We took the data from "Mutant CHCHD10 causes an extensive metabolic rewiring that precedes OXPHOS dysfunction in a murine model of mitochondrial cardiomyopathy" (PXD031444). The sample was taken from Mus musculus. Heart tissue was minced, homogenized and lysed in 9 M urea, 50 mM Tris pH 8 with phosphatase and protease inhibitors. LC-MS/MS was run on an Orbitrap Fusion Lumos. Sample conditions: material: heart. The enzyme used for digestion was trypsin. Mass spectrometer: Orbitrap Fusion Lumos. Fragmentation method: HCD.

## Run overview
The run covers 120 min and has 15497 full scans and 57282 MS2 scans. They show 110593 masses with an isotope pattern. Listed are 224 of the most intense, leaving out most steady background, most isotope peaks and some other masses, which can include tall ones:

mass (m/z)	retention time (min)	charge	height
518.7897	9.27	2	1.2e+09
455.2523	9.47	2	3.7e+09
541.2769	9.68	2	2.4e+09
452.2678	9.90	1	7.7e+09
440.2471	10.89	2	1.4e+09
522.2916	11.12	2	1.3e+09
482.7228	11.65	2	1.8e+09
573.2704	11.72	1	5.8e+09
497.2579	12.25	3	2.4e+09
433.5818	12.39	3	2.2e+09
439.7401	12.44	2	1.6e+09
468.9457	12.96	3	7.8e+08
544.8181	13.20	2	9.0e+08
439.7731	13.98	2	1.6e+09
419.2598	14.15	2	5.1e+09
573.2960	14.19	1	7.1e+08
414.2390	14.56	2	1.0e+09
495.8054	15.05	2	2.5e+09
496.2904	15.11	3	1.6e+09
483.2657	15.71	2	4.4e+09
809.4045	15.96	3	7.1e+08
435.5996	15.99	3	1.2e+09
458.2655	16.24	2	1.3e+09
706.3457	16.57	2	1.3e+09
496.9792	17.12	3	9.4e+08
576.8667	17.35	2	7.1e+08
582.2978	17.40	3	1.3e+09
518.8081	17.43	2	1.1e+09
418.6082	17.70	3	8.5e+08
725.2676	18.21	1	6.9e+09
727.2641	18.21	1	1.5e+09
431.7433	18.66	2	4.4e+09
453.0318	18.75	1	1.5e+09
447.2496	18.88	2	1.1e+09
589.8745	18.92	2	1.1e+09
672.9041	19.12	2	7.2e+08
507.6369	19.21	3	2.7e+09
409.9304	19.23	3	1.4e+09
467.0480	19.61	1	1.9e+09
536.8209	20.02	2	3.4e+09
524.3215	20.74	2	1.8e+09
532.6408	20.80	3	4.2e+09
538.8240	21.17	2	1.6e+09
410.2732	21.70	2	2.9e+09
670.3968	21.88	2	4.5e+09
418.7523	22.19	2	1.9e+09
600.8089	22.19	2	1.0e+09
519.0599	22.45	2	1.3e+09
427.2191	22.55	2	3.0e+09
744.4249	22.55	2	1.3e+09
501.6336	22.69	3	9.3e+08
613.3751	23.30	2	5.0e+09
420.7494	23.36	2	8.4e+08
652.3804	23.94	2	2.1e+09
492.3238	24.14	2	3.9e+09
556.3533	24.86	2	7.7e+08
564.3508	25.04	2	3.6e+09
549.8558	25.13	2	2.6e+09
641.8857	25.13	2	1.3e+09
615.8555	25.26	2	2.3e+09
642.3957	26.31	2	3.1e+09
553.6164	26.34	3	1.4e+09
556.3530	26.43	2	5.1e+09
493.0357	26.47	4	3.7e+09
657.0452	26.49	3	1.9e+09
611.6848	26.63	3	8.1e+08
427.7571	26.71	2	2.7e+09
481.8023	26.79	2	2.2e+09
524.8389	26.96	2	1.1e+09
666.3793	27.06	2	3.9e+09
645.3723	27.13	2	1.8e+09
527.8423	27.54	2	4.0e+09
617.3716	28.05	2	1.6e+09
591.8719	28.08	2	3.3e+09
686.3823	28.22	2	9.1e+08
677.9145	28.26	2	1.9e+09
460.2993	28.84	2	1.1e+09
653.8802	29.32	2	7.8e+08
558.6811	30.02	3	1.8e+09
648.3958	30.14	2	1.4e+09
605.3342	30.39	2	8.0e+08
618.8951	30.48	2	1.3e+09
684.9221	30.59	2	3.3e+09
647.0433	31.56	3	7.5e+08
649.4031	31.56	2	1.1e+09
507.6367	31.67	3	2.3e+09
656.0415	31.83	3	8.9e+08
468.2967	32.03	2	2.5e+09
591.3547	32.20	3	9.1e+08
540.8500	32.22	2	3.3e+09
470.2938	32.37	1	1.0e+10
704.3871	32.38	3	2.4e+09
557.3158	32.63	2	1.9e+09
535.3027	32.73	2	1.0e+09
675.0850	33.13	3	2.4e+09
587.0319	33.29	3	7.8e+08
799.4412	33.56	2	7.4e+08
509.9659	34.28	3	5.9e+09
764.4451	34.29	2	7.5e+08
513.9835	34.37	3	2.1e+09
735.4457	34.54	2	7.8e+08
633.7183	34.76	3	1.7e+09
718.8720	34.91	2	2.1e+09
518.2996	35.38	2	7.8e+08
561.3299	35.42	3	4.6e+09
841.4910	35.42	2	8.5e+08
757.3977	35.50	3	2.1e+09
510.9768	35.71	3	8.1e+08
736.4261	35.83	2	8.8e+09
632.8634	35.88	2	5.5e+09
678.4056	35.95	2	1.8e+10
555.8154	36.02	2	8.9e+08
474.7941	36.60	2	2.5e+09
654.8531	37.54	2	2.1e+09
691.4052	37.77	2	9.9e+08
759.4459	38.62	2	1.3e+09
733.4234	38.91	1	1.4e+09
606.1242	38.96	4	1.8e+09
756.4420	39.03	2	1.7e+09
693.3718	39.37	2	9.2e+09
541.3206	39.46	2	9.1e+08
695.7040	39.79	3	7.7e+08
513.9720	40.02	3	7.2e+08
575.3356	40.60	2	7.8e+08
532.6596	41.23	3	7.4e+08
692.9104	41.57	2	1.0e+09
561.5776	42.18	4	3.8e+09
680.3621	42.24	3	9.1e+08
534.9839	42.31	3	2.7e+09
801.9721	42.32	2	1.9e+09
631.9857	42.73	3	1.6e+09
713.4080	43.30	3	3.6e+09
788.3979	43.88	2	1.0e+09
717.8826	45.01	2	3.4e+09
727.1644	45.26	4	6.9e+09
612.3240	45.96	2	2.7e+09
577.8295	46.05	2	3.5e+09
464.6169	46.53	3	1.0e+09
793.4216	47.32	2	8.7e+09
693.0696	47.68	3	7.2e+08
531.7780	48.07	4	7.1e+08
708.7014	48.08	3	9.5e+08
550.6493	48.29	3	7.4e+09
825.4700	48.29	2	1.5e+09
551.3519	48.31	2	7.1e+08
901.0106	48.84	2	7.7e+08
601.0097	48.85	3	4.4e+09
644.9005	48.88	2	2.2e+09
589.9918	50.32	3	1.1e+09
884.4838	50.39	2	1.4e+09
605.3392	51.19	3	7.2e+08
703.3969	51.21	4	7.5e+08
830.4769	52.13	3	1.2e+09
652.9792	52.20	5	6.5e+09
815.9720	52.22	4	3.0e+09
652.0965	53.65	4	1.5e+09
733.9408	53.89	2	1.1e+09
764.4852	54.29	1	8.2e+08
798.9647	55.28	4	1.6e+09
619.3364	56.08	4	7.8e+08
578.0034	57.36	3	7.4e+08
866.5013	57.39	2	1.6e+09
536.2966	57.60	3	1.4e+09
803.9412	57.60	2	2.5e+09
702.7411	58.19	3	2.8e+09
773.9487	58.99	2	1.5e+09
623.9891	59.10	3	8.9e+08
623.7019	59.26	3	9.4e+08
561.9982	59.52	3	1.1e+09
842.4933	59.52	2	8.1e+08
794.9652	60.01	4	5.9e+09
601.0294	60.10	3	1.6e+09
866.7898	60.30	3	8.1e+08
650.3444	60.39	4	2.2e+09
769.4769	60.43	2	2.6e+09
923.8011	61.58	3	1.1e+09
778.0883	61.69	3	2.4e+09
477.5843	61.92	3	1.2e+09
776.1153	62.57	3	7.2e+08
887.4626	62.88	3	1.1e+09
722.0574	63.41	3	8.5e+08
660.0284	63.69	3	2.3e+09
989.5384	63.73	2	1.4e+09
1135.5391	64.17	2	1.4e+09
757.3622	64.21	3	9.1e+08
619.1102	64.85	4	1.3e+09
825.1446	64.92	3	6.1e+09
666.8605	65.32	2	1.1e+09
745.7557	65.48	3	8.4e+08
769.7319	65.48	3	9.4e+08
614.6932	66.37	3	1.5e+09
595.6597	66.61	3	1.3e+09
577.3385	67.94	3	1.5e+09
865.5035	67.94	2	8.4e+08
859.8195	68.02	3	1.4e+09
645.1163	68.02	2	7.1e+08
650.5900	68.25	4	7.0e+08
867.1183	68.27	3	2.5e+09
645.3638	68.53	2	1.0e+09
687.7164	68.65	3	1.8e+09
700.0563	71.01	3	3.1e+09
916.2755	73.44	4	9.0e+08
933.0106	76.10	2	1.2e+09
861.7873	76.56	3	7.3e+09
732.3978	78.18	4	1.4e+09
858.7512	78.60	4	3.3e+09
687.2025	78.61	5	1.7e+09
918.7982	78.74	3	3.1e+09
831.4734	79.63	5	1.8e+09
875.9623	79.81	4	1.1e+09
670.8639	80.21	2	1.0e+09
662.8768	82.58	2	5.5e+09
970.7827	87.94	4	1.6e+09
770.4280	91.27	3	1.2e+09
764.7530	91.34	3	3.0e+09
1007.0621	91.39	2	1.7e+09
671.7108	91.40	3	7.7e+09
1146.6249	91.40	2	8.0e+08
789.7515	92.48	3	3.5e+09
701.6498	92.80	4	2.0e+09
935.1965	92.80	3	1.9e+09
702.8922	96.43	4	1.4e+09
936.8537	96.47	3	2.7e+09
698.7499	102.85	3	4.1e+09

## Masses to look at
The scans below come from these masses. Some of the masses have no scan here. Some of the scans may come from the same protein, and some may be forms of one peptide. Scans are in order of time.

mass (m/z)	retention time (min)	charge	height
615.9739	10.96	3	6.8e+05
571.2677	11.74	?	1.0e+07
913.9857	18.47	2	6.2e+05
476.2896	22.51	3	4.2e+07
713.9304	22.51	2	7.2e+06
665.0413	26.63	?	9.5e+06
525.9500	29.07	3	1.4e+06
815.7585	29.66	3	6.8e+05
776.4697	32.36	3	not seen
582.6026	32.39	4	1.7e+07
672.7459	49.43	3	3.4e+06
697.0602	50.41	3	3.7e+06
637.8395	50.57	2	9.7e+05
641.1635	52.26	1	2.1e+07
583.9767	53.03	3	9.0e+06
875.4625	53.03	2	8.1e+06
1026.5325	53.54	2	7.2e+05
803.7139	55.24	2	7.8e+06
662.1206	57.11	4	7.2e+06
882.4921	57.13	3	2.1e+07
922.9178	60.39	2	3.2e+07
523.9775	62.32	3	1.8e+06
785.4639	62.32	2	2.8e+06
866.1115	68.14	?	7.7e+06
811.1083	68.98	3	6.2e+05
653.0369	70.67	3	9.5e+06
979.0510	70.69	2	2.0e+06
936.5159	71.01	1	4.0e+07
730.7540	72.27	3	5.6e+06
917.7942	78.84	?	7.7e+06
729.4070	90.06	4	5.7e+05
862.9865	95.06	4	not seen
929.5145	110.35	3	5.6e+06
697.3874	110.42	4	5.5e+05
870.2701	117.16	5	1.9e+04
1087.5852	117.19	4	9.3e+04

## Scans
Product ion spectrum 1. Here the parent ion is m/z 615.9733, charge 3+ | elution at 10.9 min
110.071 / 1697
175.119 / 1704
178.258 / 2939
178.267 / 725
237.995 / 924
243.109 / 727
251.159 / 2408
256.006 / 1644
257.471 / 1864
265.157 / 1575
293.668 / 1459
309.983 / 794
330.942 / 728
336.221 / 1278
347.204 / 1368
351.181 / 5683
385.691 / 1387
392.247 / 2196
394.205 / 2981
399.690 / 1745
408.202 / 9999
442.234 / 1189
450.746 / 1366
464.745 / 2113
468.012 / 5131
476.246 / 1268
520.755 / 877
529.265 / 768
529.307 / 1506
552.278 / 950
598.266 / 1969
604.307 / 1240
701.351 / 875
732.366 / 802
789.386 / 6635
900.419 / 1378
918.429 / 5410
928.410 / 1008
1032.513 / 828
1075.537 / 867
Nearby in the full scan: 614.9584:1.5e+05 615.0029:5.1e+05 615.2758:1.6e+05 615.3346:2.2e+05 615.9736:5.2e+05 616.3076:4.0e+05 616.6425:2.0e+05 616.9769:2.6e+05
Peptide: [TMTpro]-SHGDNLEGQQEATR (prob. 0.99)
Peak assignments: 175.119 y1, 347.204 y3, 476.246 y4, 604.307 y5, 732.366 y6, 789.386 y7, 918.429 y8, 392.247 b1, 529.307 b2, 265.157 b2^2+, 293.668 b3^2+, 701.351 b4, 351.181 b4^2+, 408.202 b5^2+, 464.745 b6^2+, 529.265 b7^2+, 900.419 y8-18, 399.690 b5-17^2+, 520.755 b7-17^2+, 110.071 immonium H

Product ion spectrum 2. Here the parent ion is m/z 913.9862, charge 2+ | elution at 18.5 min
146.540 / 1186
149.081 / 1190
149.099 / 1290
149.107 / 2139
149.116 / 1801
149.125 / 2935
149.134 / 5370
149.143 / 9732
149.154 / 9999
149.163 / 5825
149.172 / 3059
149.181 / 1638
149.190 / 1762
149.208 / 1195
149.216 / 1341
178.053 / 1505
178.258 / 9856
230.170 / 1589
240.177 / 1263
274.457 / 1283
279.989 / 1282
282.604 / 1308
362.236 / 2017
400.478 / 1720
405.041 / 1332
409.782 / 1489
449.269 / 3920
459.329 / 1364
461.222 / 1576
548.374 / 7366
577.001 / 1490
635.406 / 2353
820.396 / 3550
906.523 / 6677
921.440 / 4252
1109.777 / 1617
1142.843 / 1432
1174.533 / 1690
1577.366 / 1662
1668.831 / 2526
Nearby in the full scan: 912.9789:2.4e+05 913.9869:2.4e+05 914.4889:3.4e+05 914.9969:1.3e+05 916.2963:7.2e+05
Peptide: [TMTpro]-GSPC[Carbamidomethyl]NTPSSSPK[TMTpro] (prob. 0.99)
Peak assignments: 548.374 y2, 635.406 y3, 906.523 y6, 362.236 b1, 449.269 b2, 820.396 b5, 921.440 b6

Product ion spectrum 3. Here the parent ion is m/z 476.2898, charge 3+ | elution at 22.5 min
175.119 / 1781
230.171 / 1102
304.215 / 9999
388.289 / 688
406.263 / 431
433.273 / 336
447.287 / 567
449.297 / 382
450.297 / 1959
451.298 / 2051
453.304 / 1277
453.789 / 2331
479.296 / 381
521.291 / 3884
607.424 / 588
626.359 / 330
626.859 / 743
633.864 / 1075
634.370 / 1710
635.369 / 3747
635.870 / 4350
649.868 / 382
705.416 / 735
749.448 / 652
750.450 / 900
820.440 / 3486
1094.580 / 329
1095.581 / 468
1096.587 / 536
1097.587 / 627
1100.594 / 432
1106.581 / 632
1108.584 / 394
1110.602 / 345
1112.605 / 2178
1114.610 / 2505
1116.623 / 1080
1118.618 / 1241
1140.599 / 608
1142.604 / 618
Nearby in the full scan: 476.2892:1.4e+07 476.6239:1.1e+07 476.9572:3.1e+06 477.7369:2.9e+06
Peptide: [TMTpro]-TDLADK[TMTpro]R (prob. 0.99)
Peak assignments: 175.119 y1, 607.424 y2, 304.215 y2^2+, 453.789 y5^2+, 406.263 b1, 521.291 b2, 634.370 b3, 705.416 b4, 820.440 b5

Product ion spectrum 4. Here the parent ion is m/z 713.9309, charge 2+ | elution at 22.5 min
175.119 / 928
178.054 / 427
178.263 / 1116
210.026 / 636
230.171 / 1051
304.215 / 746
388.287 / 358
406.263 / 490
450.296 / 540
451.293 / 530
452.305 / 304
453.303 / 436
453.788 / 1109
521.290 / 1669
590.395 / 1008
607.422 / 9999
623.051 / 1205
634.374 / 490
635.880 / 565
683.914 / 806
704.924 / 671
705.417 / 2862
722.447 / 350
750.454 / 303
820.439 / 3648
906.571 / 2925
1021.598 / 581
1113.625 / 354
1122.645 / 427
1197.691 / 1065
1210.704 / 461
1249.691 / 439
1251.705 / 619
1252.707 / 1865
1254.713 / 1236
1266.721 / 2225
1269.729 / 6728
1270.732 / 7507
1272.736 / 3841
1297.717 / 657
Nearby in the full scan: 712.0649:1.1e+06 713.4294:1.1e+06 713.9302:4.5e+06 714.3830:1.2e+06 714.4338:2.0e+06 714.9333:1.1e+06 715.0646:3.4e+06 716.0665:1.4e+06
Same neutral mass as scan 3, in a different charge state and at about the same time. Recurring here: scan 3's b1, b2, b3, b4, b5, y1, y2 and y5^2+.
Peptide: [TMTpro]-TDLADK[TMTpro]R (prob. 0.99)
Peak assignments: 175.119 y1, 607.422 y2, 722.447 y3, 906.571 y5, 453.788 y5^2+, 1021.598 y6, 406.263 b1, 521.290 b2, 634.374 b3, 705.417 b4, 820.439 b5, 590.395 y2-17, 704.924 prec-18^2+

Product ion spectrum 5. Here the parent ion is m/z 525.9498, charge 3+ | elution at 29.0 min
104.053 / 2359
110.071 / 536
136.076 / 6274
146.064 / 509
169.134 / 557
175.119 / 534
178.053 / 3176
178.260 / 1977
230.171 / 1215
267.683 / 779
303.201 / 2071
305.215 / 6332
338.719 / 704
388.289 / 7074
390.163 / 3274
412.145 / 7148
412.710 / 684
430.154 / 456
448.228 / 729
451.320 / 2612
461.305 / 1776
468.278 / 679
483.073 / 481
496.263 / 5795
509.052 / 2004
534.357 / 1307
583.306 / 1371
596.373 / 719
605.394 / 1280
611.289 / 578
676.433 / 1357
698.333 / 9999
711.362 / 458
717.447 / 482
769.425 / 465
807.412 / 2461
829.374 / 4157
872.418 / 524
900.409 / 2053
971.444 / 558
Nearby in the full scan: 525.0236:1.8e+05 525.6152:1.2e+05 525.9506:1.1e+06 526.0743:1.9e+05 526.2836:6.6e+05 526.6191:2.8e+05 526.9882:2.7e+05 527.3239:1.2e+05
Peptide: [Acetyl]-MYK[TMTpro]PVDPHSR (prob. 0.70) / something unlisted (prob. 0.30)
Peak assignments: 175.119 y1, 496.263 y4, 611.289 y5, 807.412 y7, 769.425 b3, 146.064 a1, 104.053 immonium M, 110.071 immonium H, 136.076 immonium Y, 305.215 intact tag

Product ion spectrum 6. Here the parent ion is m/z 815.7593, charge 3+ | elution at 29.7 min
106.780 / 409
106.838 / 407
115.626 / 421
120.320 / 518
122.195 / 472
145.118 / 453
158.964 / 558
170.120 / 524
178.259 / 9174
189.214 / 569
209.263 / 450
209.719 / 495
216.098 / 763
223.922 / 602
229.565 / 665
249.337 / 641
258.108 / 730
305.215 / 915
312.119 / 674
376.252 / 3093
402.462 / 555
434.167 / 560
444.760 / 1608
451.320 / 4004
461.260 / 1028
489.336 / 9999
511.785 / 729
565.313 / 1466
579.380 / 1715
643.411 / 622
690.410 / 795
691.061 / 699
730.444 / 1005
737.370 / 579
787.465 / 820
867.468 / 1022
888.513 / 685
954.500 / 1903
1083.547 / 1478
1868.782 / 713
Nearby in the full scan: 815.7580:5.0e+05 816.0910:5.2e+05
Peptide: [TMTpro]-AIPGSGTSTASQESC[Carbamidomethyl]QQK[TMTpro] (prob. 0.99)
Peak assignments: 451.320 y1, 579.380 y2, 867.468 y4, 954.500 y5, 1083.547 y6, 376.252 b1, 489.336 b2, 643.411 b4, 730.444 b5, 787.465 b6, 888.513 b7, 690.410 y3-17, 216.098 internal-SQ, 258.108 internal-QE, 305.215 intact tag

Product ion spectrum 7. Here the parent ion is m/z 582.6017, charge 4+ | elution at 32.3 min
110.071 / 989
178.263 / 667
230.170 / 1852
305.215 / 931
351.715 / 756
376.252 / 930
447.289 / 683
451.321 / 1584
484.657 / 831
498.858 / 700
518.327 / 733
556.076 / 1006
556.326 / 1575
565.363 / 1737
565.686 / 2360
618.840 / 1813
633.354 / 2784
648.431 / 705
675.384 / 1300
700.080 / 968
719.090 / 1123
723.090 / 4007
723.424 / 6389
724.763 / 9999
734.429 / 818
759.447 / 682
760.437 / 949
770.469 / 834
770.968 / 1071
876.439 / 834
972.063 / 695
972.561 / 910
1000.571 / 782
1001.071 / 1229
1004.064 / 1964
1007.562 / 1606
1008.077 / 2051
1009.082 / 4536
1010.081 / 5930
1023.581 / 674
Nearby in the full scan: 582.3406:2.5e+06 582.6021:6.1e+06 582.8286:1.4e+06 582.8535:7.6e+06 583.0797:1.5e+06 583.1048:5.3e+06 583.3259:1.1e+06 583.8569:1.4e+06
Peptide: [TMTpro]-AAADQDREAVLK[TMTpro]K[TMTpro] (prob. 0.99)
Peak assignments: 451.321 y1, 498.858 y3^2+, 648.431 y6^2+, 484.657 y7^3+, 565.686 y9^3+, 376.252 b1, 447.289 b2, 518.327 b3, 633.354 b4, 876.439 b6, 305.215 intact tag

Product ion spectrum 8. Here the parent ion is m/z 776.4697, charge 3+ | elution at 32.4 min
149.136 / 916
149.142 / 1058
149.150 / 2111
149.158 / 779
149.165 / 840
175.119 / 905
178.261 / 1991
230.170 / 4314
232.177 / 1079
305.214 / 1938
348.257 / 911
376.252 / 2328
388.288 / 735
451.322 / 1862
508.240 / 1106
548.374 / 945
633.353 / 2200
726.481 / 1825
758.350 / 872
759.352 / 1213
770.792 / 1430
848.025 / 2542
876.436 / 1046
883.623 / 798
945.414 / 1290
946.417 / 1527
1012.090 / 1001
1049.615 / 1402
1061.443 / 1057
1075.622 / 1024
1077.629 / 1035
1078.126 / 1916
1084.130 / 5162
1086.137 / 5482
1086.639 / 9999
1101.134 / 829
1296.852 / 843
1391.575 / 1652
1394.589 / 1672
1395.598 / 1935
The same neutral mass as scan 7, at another charge and at about the same time. Recurring here: scan 7's b1, b4, b6 and y1.
Peptide: [TMTpro]-AAADQDREAVLK[TMTpro]K[TMTpro] (prob. 0.90)
Peak assignments: 451.322 y1, 883.623 y2, 726.481 y7^2+, 848.025 y9^2+, 376.252 b1, 633.353 b4, 876.436 b6, 348.257 a1, 770.792 prec-17^3+, 305.214 intact tag

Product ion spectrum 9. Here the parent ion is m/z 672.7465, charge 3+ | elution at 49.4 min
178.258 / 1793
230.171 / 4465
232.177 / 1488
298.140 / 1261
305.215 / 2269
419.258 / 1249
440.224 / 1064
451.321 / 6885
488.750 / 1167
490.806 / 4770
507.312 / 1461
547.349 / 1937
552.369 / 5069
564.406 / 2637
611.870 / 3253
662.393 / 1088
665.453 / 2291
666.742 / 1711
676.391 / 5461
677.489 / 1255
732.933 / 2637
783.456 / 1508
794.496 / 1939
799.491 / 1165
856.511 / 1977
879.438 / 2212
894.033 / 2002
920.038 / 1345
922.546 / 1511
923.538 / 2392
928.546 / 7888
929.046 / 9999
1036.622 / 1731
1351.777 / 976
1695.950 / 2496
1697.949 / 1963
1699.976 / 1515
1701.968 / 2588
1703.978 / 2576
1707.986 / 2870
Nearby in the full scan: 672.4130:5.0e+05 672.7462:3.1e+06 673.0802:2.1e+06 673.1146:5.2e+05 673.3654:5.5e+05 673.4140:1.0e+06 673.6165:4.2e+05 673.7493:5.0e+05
Peptide: [TMTpro]-NK[TMTpro]EIEELTK[TMTpro] (prob. 0.99)
Peak assignments: 451.321 y1, 552.369 y2, 665.453 y3, 794.496 y4, 923.538 y5, 1036.622 y6, 799.491 y8^2+, 419.258 b1, 490.806 b3^2+, 547.349 b4^2+, 611.870 b5^2+, 1351.777 b6, 676.391 b6^2+, 732.933 b7^2+, 783.456 b8^2+, 666.742 prec-18^3+, 305.215 intact tag

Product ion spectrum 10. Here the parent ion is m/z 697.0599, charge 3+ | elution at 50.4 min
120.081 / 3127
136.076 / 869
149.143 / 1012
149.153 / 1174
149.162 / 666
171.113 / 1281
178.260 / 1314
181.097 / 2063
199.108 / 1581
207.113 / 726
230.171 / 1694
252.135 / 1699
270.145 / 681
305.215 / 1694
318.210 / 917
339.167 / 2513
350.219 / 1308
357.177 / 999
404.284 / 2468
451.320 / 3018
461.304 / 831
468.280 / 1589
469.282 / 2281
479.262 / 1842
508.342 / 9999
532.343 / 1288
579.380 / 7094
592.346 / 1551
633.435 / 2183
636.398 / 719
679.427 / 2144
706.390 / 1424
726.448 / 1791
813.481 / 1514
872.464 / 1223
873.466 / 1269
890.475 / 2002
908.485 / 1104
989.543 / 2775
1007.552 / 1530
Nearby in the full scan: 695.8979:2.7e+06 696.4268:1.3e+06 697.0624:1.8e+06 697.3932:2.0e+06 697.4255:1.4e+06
Peptide: IVHELNTTVPTASFAGK[TMTpro] (prob. 0.99)
Peak assignments: 451.320 y1, 508.342 y2, 579.380 y3, 726.448 y4, 813.481 y5, 350.219 b3, 479.262 b4, 592.346 b5, 706.390 b6, 908.485 b8, 1007.552 b9, 890.475 b8-18, 989.543 b9-18, 171.113 internal-PT-28, 181.097 internal-PT-18, 199.108 internal-PT, 252.135 internal-PTA-18, 270.145 internal-PTA, 339.167 internal-ELN-18, 357.177 internal-ELN, 120.081 immonium F, 305.215 intact tag

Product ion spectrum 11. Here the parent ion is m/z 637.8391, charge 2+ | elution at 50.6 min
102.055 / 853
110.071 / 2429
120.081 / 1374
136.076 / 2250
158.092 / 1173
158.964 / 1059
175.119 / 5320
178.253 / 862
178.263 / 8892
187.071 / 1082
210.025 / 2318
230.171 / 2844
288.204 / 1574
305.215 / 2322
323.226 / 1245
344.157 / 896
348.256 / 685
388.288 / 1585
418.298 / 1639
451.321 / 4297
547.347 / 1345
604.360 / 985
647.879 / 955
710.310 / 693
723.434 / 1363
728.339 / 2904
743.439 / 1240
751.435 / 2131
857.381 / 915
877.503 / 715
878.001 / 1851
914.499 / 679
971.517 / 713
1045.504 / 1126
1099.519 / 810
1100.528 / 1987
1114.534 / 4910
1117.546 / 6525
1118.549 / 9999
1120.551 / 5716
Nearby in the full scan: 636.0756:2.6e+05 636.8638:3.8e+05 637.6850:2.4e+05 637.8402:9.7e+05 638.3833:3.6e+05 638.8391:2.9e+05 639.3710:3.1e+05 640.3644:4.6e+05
Peptide: [TMTpro]-LEGFYGER (prob. 0.99)
Peak assignments: 175.119 y1, 728.339 y6, 857.381 y7, 418.298 b1, 547.347 b2, 604.360 b3, 751.435 b4, 914.499 b5, 971.517 b6, 158.092 y1-17, 344.157 y3-17, 723.434 a4, 102.055 immonium E, 120.081 immonium F, 136.076 immonium Y, 305.215 intact tag

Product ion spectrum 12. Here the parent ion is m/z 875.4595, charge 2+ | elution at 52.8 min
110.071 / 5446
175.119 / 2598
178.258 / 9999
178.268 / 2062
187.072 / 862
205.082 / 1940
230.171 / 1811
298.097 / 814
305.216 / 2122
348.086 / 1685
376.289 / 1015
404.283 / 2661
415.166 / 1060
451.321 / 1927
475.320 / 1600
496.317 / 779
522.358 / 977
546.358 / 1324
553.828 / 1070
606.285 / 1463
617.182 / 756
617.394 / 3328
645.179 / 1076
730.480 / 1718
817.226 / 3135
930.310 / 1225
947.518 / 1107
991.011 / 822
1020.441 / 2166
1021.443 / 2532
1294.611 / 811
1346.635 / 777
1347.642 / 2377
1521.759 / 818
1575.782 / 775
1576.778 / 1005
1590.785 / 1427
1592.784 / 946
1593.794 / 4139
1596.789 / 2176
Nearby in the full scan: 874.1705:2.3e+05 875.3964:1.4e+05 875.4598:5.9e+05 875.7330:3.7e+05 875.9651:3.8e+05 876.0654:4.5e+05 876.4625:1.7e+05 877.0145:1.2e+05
Peptide: [TMTpro]-VAAALPGMESTQDR (prob. 0.99)
Peak assignments: 175.119 y1, 606.285 y5, 1020.441 y9, 1346.635 y13, 404.283 b1, 475.320 b2, 546.358 b3, 617.394 b4, 730.480 b5, 376.289 a1, 415.166 internal-PGME, 305.216 intact tag, 1021.443 y9 isotope

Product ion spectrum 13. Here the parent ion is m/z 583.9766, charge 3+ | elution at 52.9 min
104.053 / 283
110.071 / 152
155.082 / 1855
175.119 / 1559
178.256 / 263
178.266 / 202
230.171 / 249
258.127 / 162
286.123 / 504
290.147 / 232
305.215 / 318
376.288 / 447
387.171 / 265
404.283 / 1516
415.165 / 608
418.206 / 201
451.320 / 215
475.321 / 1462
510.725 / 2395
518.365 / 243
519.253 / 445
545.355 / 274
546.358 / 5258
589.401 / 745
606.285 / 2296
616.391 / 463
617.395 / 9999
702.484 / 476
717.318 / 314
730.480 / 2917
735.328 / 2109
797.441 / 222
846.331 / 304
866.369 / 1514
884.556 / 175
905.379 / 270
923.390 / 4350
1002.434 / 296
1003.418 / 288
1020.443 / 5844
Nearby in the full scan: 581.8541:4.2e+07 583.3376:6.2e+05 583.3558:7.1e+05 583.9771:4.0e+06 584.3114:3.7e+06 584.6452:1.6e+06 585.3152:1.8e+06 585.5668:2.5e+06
Same neutral mass as scan 12, in a different charge state and at about the same time. Shared peaks include scan 12's b1, b2, b3, b4, b5, y1, y5 and y9.
Peptide: [TMTpro]-VAAALPGMESTQDR (prob. 0.99)
Peak assignments: 175.119 y1, 290.147 y2, 418.206 y3, 519.253 y4, 606.285 y5, 735.328 y6, 866.369 y7, 923.390 y8, 1020.443 y9, 510.725 y9^2+, 404.283 b1, 475.321 b2, 546.358 b3, 617.395 b4, 730.480 b5, 884.556 b7, 717.318 y6-18, 905.379 y8-18, 1002.434 y9-18, 1003.418 y9-17, 376.288 a1, 518.365 a3, 589.401 a4, 702.484 a5, 155.082 internal-PG, 286.123 internal-PGM, 415.165 internal-PGME, 104.053 immonium M, 305.215 intact tag

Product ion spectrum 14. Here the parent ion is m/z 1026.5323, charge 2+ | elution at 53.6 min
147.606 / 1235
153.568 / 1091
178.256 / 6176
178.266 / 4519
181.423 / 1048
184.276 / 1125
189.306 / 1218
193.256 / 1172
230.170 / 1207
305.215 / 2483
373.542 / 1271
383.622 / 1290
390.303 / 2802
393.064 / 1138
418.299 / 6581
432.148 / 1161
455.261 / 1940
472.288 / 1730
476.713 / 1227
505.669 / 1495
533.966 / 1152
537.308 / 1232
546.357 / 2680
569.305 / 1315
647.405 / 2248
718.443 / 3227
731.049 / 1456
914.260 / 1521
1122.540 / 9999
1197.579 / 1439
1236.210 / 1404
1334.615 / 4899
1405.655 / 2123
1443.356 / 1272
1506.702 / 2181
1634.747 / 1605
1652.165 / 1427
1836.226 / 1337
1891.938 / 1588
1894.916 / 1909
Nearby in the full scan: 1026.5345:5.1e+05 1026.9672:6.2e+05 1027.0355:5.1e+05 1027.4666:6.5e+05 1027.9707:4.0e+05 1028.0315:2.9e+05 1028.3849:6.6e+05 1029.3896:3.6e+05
Peptide: [TMTpro]-LQTAPDYGQGMNPISR (prob. 0.90)
Peak assignments: 472.288 y4, 1122.540 y10, 1334.615 y12, 1405.655 y13, 1506.702 y14, 1634.747 y15, 418.299 b1, 546.357 b2, 647.405 b3, 718.443 b4, 455.261 y4-17, 569.305 y5-17, 390.303 a1, 305.215 intact tag

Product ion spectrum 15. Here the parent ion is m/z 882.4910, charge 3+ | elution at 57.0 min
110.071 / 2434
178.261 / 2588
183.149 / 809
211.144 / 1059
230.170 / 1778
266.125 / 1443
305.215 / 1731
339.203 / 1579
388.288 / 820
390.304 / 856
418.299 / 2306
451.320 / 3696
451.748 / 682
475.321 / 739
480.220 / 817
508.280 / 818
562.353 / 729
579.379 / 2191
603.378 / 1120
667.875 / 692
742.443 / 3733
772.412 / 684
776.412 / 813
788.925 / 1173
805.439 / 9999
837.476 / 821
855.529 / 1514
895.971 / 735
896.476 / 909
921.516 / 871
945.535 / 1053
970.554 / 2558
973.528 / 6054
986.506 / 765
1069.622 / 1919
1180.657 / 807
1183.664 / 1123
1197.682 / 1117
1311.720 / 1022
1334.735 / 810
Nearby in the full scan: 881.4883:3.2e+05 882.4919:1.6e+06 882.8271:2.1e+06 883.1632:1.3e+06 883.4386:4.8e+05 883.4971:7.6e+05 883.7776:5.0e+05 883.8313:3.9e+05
Peptide: [TMTpro]-LGQSDPAPLQHQVDIYQK[TMTpro] (prob. 0.99)
Peak assignments: 451.320 y1, 579.379 y2, 742.443 y3, 855.529 y4, 970.554 y5, 1069.622 y6, 1197.682 y7, 1334.735 y8, 667.875 y8^2+, 418.299 b1, 475.321 b2, 603.378 b3, 805.439 b5, 973.528 b7, 1183.664 b9, 1311.720 b10, 788.925 b12^2+, 895.971 b14^2+, 562.353 y2-17, 1180.657 y7-17, 390.304 a1, 945.535 a7, 183.149 internal-PL-28, 211.144 internal-PL, 266.125 internal-QH, 339.203 internal-PLQ, 480.220 internal-HQVD, 110.071 immonium H, 305.215 intact tag, 896.476 b14^2+ isotope

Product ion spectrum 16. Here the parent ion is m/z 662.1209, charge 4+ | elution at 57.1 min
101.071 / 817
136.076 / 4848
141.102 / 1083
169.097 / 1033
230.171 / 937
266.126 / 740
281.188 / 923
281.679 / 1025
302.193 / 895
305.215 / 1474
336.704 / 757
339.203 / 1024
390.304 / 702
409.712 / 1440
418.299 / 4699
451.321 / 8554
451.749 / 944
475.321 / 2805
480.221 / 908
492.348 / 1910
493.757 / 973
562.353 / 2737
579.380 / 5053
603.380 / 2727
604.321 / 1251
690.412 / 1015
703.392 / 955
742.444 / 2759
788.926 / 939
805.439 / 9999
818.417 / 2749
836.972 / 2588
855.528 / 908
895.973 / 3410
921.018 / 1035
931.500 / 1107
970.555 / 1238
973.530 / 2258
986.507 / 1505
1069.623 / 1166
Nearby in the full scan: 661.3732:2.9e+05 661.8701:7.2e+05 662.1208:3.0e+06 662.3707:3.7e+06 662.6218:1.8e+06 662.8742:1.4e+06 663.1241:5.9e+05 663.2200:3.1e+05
Same neutral mass as scan 15, at another charge and at about the same time. Shared peaks include scan 15's b12^2+, b14^2+, y1, y2, y3, y4, y5 and y6.
Peptide: [TMTpro]-LGQSDPAPLQHQVDIYQK[TMTpro] (prob. 0.99)
Peak assignments: 451.321 y1, 579.380 y2, 742.444 y3, 855.528 y4, 970.555 y5, 1069.623 y6, 836.972 y11^2+, 921.018 y13^2+, 418.299 b1, 475.321 b2, 603.380 b3, 690.412 b4, 805.439 b5, 973.530 b7, 788.926 b12^2+, 895.973 b14^2+, 562.353 y2-17, 281.679 y2-17^2+, 390.304 a1, 141.102 internal-PA-28, 169.097 internal-PA, 266.126 internal-QH, 339.203 internal-PLQ, 480.221 internal-HQVD, 604.321 internal-PLQHQ, 703.392 internal-PLQHQV, 101.071 immonium Q, 136.076 immonium Y, 305.215 intact tag

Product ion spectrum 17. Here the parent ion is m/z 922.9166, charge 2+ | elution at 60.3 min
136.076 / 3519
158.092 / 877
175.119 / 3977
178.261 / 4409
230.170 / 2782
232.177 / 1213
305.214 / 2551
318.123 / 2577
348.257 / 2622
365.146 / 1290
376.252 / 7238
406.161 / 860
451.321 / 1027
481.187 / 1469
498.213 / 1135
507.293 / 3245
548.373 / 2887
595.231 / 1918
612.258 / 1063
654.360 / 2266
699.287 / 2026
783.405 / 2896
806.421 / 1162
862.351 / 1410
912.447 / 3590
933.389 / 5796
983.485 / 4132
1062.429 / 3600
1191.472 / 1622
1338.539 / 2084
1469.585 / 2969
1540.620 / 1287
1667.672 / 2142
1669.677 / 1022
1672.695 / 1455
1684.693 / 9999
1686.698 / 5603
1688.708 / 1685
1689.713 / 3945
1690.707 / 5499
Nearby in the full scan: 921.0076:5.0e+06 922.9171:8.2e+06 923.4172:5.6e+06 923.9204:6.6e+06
Peptide: [TMTpro]-AMFEEAYSNYC[Carbamidomethyl]R (prob. 0.99)
Peak assignments: 175.119 y1, 498.213 y3, 612.258 y4, 699.287 y5, 862.351 y6, 933.389 y7, 1062.429 y8, 1191.472 y9, 1338.539 y10, 1469.585 y11, 376.252 b1, 507.293 b2, 654.360 b3, 783.405 b4, 912.447 b5, 983.485 b6, 158.092 y1-17, 318.123 y2-17, 481.187 y3-17, 595.231 y4-17, 348.257 a1, 365.146 internal-YSN, 406.161 internal-FEE, 136.076 immonium Y, 305.214 intact tag

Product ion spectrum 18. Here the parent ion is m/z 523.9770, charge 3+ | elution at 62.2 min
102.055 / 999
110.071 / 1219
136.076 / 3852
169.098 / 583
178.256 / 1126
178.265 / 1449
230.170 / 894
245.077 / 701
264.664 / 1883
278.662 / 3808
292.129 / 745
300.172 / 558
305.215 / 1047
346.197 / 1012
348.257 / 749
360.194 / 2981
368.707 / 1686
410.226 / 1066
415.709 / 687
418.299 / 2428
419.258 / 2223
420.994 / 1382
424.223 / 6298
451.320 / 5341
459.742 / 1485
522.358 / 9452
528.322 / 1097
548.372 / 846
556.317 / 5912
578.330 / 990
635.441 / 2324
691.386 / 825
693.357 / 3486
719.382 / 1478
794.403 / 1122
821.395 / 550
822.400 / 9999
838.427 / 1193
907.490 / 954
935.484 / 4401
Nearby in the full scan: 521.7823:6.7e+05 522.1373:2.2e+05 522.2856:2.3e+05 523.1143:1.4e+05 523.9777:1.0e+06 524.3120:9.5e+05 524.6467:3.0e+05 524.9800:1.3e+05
Peptide: [TMTpro]-IC[Carbamidomethyl]DELIAK[TMTpro] (prob. 0.99)
Peak assignments: 451.320 y1, 522.358 y2, 635.441 y3, 418.299 b1, 578.330 b2, 693.357 b3, 822.400 b4, 935.484 b5, 794.403 a4, 907.490 a5, 245.077 internal-DE, 102.055 immonium E, 305.215 intact tag

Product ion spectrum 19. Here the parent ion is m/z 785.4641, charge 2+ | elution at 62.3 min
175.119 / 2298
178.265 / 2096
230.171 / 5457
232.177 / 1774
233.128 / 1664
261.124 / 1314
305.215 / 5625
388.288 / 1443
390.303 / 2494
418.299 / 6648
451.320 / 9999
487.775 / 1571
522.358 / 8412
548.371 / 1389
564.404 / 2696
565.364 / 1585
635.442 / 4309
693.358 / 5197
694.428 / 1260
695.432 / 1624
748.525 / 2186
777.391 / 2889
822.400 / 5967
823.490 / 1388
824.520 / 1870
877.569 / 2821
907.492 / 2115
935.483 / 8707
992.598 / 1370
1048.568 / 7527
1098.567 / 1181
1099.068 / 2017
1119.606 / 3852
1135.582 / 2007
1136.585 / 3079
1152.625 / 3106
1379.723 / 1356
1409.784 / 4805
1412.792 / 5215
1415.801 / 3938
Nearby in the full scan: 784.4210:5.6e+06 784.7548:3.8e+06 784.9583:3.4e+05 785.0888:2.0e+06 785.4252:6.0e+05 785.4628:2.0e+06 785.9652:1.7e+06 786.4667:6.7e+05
The same neutral mass as scan 18, at another charge and at about the same time. Shared peaks include scan 18's b1, b3, b4, b5, y1, y2 and y3.
Peptide: [TMTpro]-IC[Carbamidomethyl]DELIAK[TMTpro] (prob. 0.99)
Peak assignments: 451.320 y1, 522.358 y2, 635.442 y3, 748.525 y4, 877.569 y5, 992.598 y6, 1152.625 y7, 418.299 b1, 693.358 b3, 822.400 b4, 935.483 b5, 1048.568 b6, 1119.606 b7, 390.303 a1, 907.492 a5, 305.215 intact tag

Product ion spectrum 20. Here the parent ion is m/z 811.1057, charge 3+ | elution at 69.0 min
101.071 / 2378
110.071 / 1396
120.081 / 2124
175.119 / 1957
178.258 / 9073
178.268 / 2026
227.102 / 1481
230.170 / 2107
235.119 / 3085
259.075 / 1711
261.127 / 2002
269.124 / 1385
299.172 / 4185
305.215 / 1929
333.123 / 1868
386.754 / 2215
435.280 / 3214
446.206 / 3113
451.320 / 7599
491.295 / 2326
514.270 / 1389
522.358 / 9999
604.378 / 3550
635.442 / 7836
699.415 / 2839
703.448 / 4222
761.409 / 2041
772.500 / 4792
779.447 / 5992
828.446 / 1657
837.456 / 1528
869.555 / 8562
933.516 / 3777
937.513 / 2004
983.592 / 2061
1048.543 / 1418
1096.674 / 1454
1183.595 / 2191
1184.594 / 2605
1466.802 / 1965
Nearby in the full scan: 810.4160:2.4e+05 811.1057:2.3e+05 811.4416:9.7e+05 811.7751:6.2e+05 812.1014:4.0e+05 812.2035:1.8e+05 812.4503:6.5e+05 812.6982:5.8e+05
Peptide: LGQM[Oxidation]LSIQDDAFINPHLAK[TMTpro] (prob. 0.99)
Peak assignments: 451.320 y1, 522.358 y2, 635.442 y3, 772.500 y4, 386.754 y4^2+, 869.555 y5, 435.280 y5^2+, 983.592 y6, 1096.674 y7, 299.172 b3, 446.206 b4, 828.446 y12-17^2+, 235.119 internal-PH, 261.127 internal-M[Oxidation]L, 333.123 internal-GQM[Oxidation], 101.071 immonium Q, 110.071 immonium H, 120.081 immonium F, 305.215 intact tag

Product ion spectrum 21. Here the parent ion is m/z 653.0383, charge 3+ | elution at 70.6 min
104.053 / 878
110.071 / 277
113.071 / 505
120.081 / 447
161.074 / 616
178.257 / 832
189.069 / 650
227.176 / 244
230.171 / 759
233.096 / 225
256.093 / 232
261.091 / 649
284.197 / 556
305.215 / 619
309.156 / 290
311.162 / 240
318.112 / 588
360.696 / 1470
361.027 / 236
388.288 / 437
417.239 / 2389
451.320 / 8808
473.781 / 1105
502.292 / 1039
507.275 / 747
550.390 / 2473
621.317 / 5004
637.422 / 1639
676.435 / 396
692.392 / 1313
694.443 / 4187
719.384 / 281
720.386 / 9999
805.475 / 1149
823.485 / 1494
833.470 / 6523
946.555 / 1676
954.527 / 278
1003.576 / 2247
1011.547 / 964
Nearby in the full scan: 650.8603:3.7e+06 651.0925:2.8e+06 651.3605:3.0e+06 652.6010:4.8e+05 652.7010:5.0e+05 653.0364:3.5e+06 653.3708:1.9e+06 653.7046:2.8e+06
Peptide: [TMTpro]-SDNVLLGMEGSVK[TMTpro] (prob. 0.99)
Peak assignments: 451.320 y1, 550.390 y2, 637.422 y3, 694.443 y4, 823.485 y5, 954.527 y6, 1011.547 y7, 507.275 b2, 621.317 b3, 720.386 b4, 833.470 b5, 946.555 b6, 1003.576 b7, 676.435 y4-18, 805.475 y5-18, 692.392 a4, 161.074 internal-GM-28, 189.069 internal-GM, 227.176 internal-LL, 233.096 internal-ME-28, 261.091 internal-ME, 284.197 internal-LLG, 318.112 internal-GME, 104.053 immonium M, 305.215 intact tag

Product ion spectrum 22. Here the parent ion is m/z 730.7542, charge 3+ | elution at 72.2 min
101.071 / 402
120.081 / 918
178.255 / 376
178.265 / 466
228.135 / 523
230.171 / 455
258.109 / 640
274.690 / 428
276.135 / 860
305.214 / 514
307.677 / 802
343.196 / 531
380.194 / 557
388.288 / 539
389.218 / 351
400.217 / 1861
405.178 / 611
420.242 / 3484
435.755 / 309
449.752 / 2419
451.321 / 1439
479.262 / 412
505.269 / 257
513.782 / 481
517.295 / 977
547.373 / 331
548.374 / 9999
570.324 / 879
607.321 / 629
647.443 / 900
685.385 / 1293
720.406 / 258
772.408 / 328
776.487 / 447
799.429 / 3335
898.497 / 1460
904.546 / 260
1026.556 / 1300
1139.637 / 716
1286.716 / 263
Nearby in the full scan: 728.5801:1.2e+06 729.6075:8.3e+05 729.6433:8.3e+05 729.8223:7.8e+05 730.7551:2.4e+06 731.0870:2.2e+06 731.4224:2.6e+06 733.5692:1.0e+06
Peptide: [TMTpro]-DPPANVQLFQEVPK[TMTpro] (prob. 0.99)
Peak assignments: 451.321 y1, 548.374 y2, 274.690 y2^2+, 647.443 y3, 776.487 y4, 904.546 y5, 420.242 b1, 517.295 b2, 685.385 b4, 799.429 b5, 898.497 b6, 1026.556 b7, 1139.637 b8, 1286.716 b9, 228.135 internal-VQ, 258.109 internal-QE, 276.135 internal-FQ, 380.194 internal-PPAN, 389.218 internal-QLF, 405.178 internal-FQE, 479.262 internal-PPANV, 607.321 internal-PPANVQ, 101.071 immonium Q, 120.081 immonium F, 305.214 intact tag

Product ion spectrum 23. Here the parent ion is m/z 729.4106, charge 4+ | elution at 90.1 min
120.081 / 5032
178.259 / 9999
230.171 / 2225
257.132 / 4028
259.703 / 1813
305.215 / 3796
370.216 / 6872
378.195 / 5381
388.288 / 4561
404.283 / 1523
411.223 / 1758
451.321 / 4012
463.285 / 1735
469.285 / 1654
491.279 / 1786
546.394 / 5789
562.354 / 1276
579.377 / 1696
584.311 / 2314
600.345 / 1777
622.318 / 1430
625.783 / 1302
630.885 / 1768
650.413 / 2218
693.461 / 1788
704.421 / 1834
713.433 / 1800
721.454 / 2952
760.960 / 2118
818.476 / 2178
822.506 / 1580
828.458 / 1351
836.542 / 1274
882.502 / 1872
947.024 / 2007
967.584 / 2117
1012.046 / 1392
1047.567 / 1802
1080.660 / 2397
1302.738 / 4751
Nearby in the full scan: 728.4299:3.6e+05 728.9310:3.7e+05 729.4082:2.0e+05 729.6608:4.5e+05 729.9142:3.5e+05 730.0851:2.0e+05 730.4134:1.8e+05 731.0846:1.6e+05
Peptide: K[TMTpro]LFEAEEQDLFK[TMTpro]DIQSLPR (prob. 0.99)
Peak assignments: 600.345 y5, 713.433 y6, 828.458 y7, 630.885 y8^2+, 704.421 y9^2+, 760.960 y10^2+, 818.476 y11^2+, 882.502 y12^2+, 947.024 y13^2+, 546.394 b2, 693.461 b3, 822.506 b4, 120.081 immonium F, 305.215 intact tag

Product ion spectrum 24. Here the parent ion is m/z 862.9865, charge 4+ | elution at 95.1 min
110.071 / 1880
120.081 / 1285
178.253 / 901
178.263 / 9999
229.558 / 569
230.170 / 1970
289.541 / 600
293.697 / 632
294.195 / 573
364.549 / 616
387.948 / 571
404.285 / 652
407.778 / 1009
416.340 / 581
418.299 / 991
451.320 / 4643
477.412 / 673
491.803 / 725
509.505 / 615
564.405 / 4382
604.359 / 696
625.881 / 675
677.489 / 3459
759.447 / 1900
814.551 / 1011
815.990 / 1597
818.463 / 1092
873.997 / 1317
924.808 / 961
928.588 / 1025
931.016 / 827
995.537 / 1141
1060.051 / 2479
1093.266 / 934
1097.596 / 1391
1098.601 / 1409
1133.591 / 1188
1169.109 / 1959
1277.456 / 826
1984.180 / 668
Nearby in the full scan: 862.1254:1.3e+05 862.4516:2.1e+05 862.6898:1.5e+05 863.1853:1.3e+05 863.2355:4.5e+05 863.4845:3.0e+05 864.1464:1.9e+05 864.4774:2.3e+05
Peptide: [TMTpro]-LADVDK[TMTpro]D[Dehydrated]GLLDDEEFALANHLIK[TMTpro] (prob. 0.85) / something unlisted (prob. 0.15)
Peak assignments: 451.320 y1, 564.405 y2, 677.489 y3, 814.551 y4, 407.778 y4^2+, 928.588 y5, 418.299 b1, 604.359 b3, 818.463 b5, 625.881 b6^2+, 759.447 b9^2+, 815.990 b10^2+, 931.016 b12^2+, 995.537 b13^2+, 1060.051 b14^2+, 1133.591 b15^2+, 1169.109 b16^2+, 924.808 b20^3+, 491.803 y6-17^2+, 110.071 immonium H, 120.081 immonium F

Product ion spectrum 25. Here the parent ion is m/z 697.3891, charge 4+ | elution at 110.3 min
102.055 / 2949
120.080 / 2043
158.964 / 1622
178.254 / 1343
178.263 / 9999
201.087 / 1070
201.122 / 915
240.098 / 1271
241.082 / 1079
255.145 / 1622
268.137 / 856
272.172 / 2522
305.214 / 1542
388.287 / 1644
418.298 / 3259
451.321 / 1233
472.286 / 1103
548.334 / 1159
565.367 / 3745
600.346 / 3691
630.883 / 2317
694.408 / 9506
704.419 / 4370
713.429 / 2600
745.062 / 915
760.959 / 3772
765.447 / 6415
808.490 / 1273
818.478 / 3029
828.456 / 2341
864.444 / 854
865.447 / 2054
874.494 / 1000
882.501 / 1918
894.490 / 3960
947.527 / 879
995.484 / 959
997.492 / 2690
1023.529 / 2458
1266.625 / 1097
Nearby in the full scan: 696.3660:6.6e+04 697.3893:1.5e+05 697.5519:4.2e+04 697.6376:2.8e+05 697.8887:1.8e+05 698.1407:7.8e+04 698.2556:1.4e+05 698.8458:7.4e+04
Relative to scan 23, this peptide measures about 128.09 Da lighter. Shared peaks include that scan's y5, y6, y7, y8^2+, y9^2+, y10^2+, y11^2+ and y12^2+. Moved by the same mass: scan 23's b2 to 418.298 (b1 here), b3 to 565.367 (b2 here), b4 to 694.408 (b3 here).
Peptide: [TMTpro]-LFEAEEQDLFK[TMTpro]DIQSLPR (prob. 0.99)
Peak assignments: 272.172 y2, 472.286 y4, 600.346 y5, 713.429 y6, 828.456 y7, 630.883 y8^2+, 704.419 y9^2+, 760.959 y10^2+, 818.478 y11^2+, 882.501 y12^2+, 418.298 b1, 565.367 b2, 694.408 b3, 765.447 b4, 894.490 b5, 1023.529 b6, 1266.625 b8, 255.145 y2-17, 201.087 internal-EA, 201.122 internal-SL, 548.334 internal-K[TMTpro]D, 808.490 internal-DLFK[TMTpro], 102.055 immonium E, 120.080 immonium F, 305.214 intact tag

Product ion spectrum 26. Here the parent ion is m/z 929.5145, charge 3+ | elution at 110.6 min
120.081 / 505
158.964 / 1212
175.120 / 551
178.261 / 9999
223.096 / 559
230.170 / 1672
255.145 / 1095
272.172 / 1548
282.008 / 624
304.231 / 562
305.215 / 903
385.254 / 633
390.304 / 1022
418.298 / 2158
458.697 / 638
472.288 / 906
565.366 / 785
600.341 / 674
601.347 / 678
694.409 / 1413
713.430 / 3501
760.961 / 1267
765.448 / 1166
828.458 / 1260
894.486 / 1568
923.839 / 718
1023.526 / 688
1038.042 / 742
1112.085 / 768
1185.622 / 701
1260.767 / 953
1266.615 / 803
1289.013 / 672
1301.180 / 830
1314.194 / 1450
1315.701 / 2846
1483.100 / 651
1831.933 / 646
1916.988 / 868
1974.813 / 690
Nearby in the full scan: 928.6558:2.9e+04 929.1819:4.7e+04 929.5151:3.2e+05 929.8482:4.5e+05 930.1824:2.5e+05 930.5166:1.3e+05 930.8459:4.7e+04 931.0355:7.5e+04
Same neutral mass as scan 25, at another charge and at about the same time. Recurring here: scan 25's b6, b8, y2, y4, y5, y6, y7 and y10^2+.
Peptide: [TMTpro]-LFEAEEQDLFK[TMTpro]DIQSLPR (prob. 0.99)
Peak assignments: 175.120 y1, 272.172 y2, 385.254 y3, 472.288 y4, 600.341 y5, 713.430 y6, 828.458 y7, 1260.767 y8, 760.961 y10^2+, 418.298 b1, 565.366 b2, 694.409 b3, 765.448 b4, 894.486 b5, 1023.526 b6, 1266.615 b8, 255.145 y2-17, 390.304 a1, 923.839 prec-17^3+, 120.081 immonium F, 305.215 intact tag

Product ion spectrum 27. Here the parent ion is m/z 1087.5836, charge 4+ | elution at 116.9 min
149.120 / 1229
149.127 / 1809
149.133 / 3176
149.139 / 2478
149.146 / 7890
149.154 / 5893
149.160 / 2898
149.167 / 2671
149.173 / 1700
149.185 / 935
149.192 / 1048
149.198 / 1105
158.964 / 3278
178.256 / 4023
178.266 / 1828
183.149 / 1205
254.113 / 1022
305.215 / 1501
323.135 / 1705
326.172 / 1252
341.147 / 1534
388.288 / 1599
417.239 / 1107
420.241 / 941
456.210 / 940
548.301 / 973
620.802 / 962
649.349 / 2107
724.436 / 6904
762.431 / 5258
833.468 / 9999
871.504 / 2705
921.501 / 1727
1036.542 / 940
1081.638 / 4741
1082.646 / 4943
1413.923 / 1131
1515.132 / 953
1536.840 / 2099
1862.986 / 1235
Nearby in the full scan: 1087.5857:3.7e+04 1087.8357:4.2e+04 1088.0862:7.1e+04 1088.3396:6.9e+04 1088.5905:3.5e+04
Peptide: [TMTpro]-DQTIAPSSSLFNPEDFK[TMTpro]PLDPTQEPIFPPELLR (prob. 0.90)
Peak assignments: 724.436 y6, 871.504 y7, 1081.638 y9, 1536.840 y13, 420.241 b1, 548.301 b2, 649.349 b3, 762.431 b4, 833.468 b5, 323.135 internal-NPE-18, 326.172 internal-PLD, 341.147 internal-NPE, 456.210 internal-PTQE, 921.501 internal-PEDFK[TMTpro], 305.215 intact tag, 1082.646 y9 isotope

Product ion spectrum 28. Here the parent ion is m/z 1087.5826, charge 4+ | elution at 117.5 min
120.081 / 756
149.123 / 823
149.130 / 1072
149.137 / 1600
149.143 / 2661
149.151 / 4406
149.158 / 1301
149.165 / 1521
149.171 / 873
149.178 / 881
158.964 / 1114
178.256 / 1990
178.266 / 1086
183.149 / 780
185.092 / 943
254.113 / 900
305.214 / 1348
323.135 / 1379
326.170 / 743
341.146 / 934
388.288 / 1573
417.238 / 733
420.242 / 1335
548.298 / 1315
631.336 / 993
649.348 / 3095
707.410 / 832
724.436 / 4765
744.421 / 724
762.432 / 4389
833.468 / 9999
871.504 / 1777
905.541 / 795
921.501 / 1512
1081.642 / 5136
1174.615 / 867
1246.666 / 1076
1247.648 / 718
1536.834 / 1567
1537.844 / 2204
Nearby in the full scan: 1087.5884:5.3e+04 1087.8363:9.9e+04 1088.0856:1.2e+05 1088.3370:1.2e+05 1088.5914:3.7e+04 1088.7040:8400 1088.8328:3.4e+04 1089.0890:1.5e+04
Same precursor as scan 27. The peaks in common include scan 27's b2, b3, b4, b5, y6, y7, y9 and y13.
Peptide: [TMTpro]-DQTIAPSSSLFNPEDFK[TMTpro]PLDPTQEPIFPPELLR (prob. 0.90)
Peak assignments: 724.436 y6, 871.504 y7, 1081.642 y9, 1536.834 y13, 420.242 b1, 548.298 b2, 649.348 b3, 762.432 b4, 833.468 b5, 707.410 y6-17, 631.336 b3-18, 744.421 b4-18, 185.092 internal-PS, 323.135 internal-NPE-18, 326.170 internal-PLD, 341.146 internal-NPE, 921.501 internal-PEDFK[TMTpro], 120.081 immonium F, 305.214 intact tag, 1537.844 y13 isotope

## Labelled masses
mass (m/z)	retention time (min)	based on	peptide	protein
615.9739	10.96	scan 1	[TMTpro]-SHGDNLEGQQEATR	Tacc2
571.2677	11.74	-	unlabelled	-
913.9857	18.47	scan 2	[TMTpro]-GSPC[Carbamidomethyl]NTPSSSPK[TMTpro]	Tacc2
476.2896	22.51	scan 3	[TMTpro]-TDLADK[TMTpro]R	Rab6a (or a close relative)
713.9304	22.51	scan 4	[TMTpro]-TDLADK[TMTpro]R	Rab6a (or a close relative)
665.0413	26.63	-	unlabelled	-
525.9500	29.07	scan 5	[Acetyl]-MYK[TMTpro]PVDPHSR (uncertain)	Stau1, if the peptide is right
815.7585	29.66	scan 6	[TMTpro]-AIPGSGTSTASQESC[Carbamidomethyl]QQK[TMTpro]	Tacc2
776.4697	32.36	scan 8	[TMTpro]-AAADQDREAVLK[TMTpro]K[TMTpro]	Coq8a
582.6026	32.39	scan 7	[TMTpro]-AAADQDREAVLK[TMTpro]K[TMTpro]	Coq8a
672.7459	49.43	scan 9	[TMTpro]-NK[TMTpro]EIEELTK[TMTpro]	Tacc2
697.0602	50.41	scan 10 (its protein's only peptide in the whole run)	IVHELNTTVPTASFAGK[TMTpro]	Mix23 (rests on one peptide)
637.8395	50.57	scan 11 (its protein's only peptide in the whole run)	[TMTpro]-LEGFYGER	Dock7 (rests on one peptide)
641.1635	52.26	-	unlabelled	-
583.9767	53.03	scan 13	[TMTpro]-VAAALPGMESTQDR	Rab6a (or a close relative)
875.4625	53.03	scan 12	[TMTpro]-VAAALPGMESTQDR	Rab6a (or a close relative)
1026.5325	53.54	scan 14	[TMTpro]-LQTAPDYGQGMNPISR	Stau1
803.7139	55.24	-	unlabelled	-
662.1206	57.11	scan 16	[TMTpro]-LGQSDPAPLQHQVDIYQK[TMTpro]	Tkt
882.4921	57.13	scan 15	[TMTpro]-LGQSDPAPLQHQVDIYQK[TMTpro]	Tkt
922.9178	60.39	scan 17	[TMTpro]-AMFEEAYSNYC[Carbamidomethyl]R	Coq8a
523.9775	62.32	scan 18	[TMTpro]-IC[Carbamidomethyl]DELIAK[TMTpro]	Tacc2 (or a close relative)
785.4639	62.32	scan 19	[TMTpro]-IC[Carbamidomethyl]DELIAK[TMTpro]	Tacc2 (or a close relative)
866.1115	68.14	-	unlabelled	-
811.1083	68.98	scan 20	LGQM[Oxidation]LSIQDDAFINPHLAK[TMTpro]	Coq8a
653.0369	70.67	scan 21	[TMTpro]-SDNVLLGMEGSVK[TMTpro]	Pak2
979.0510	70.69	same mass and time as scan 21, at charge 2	[TMTpro]-SDNVLLGMEGSVK[TMTpro]	Pak2
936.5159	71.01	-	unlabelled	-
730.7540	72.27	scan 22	[TMTpro]-DPPANVQLFQEVPK[TMTpro]	Xdh
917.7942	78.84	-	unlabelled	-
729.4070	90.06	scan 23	K[TMTpro]LFEAEEQDLFK[TMTpro]DIQSLPR	Ehd1
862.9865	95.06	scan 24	[TMTpro]-LADVDK[TMTpro]D[Dehydrated]GLLDDEEFALANHLIK[TMTpro]	Ehd1
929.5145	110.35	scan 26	[TMTpro]-LFEAEEQDLFK[TMTpro]DIQSLPR	Ehd1
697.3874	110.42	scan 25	[TMTpro]-LFEAEEQDLFK[TMTpro]DIQSLPR	Ehd1
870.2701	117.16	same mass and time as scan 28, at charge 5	[TMTpro]-DQTIAPSSSLFNPEDFK[TMTpro]PLDPTQEPIFPPELLR	Xdh
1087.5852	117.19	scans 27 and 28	[TMTpro]-DQTIAPSSSLFNPEDFK[TMTpro]PLDPTQEPIFPPELLR	Xdh

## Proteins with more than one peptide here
- Scans 1, 2, 6, 9, 18 and 19: 5 peptides of Transforming, acidic coiled-coil containing protein 2 (Tacc2, E9Q8T1). These scans cover residues 300-317, 522-535, 865-876 and 2859-2875 of its 2879 residues. 1 of the peptides could also come from a close relative.
- Scans 3, 4, 12 and 13: 2 peptides of Isoform 2 of Ras-related protein Rab-6A (Rab6a, P35279-2). These scans cover residues 128-134 and 170-183 of its 208 residues. Each could also come from a close relative.
- Scans 7, 8, 17 and 20: 3 peptides of Atypical kinase COQ8A, mitochondrial (Coq8a, Q60936). These scans cover residues 274-292, 525-537 and 628-639 of its 645 residues.
- Scans 22, 27 and 28: 2 peptides of Xanthine dehydrogenase/oxidase (Xdh, Q00519). These scans cover residues 188-220 and 555-568 of its 1335 residues.
- Scans 23, 24, 25 and 26: 3 peptides of EH domain-containing protein 1 (Ehd1, Q9WVK4). These scans cover residues 269-287 and 487-509 of its 534 residues.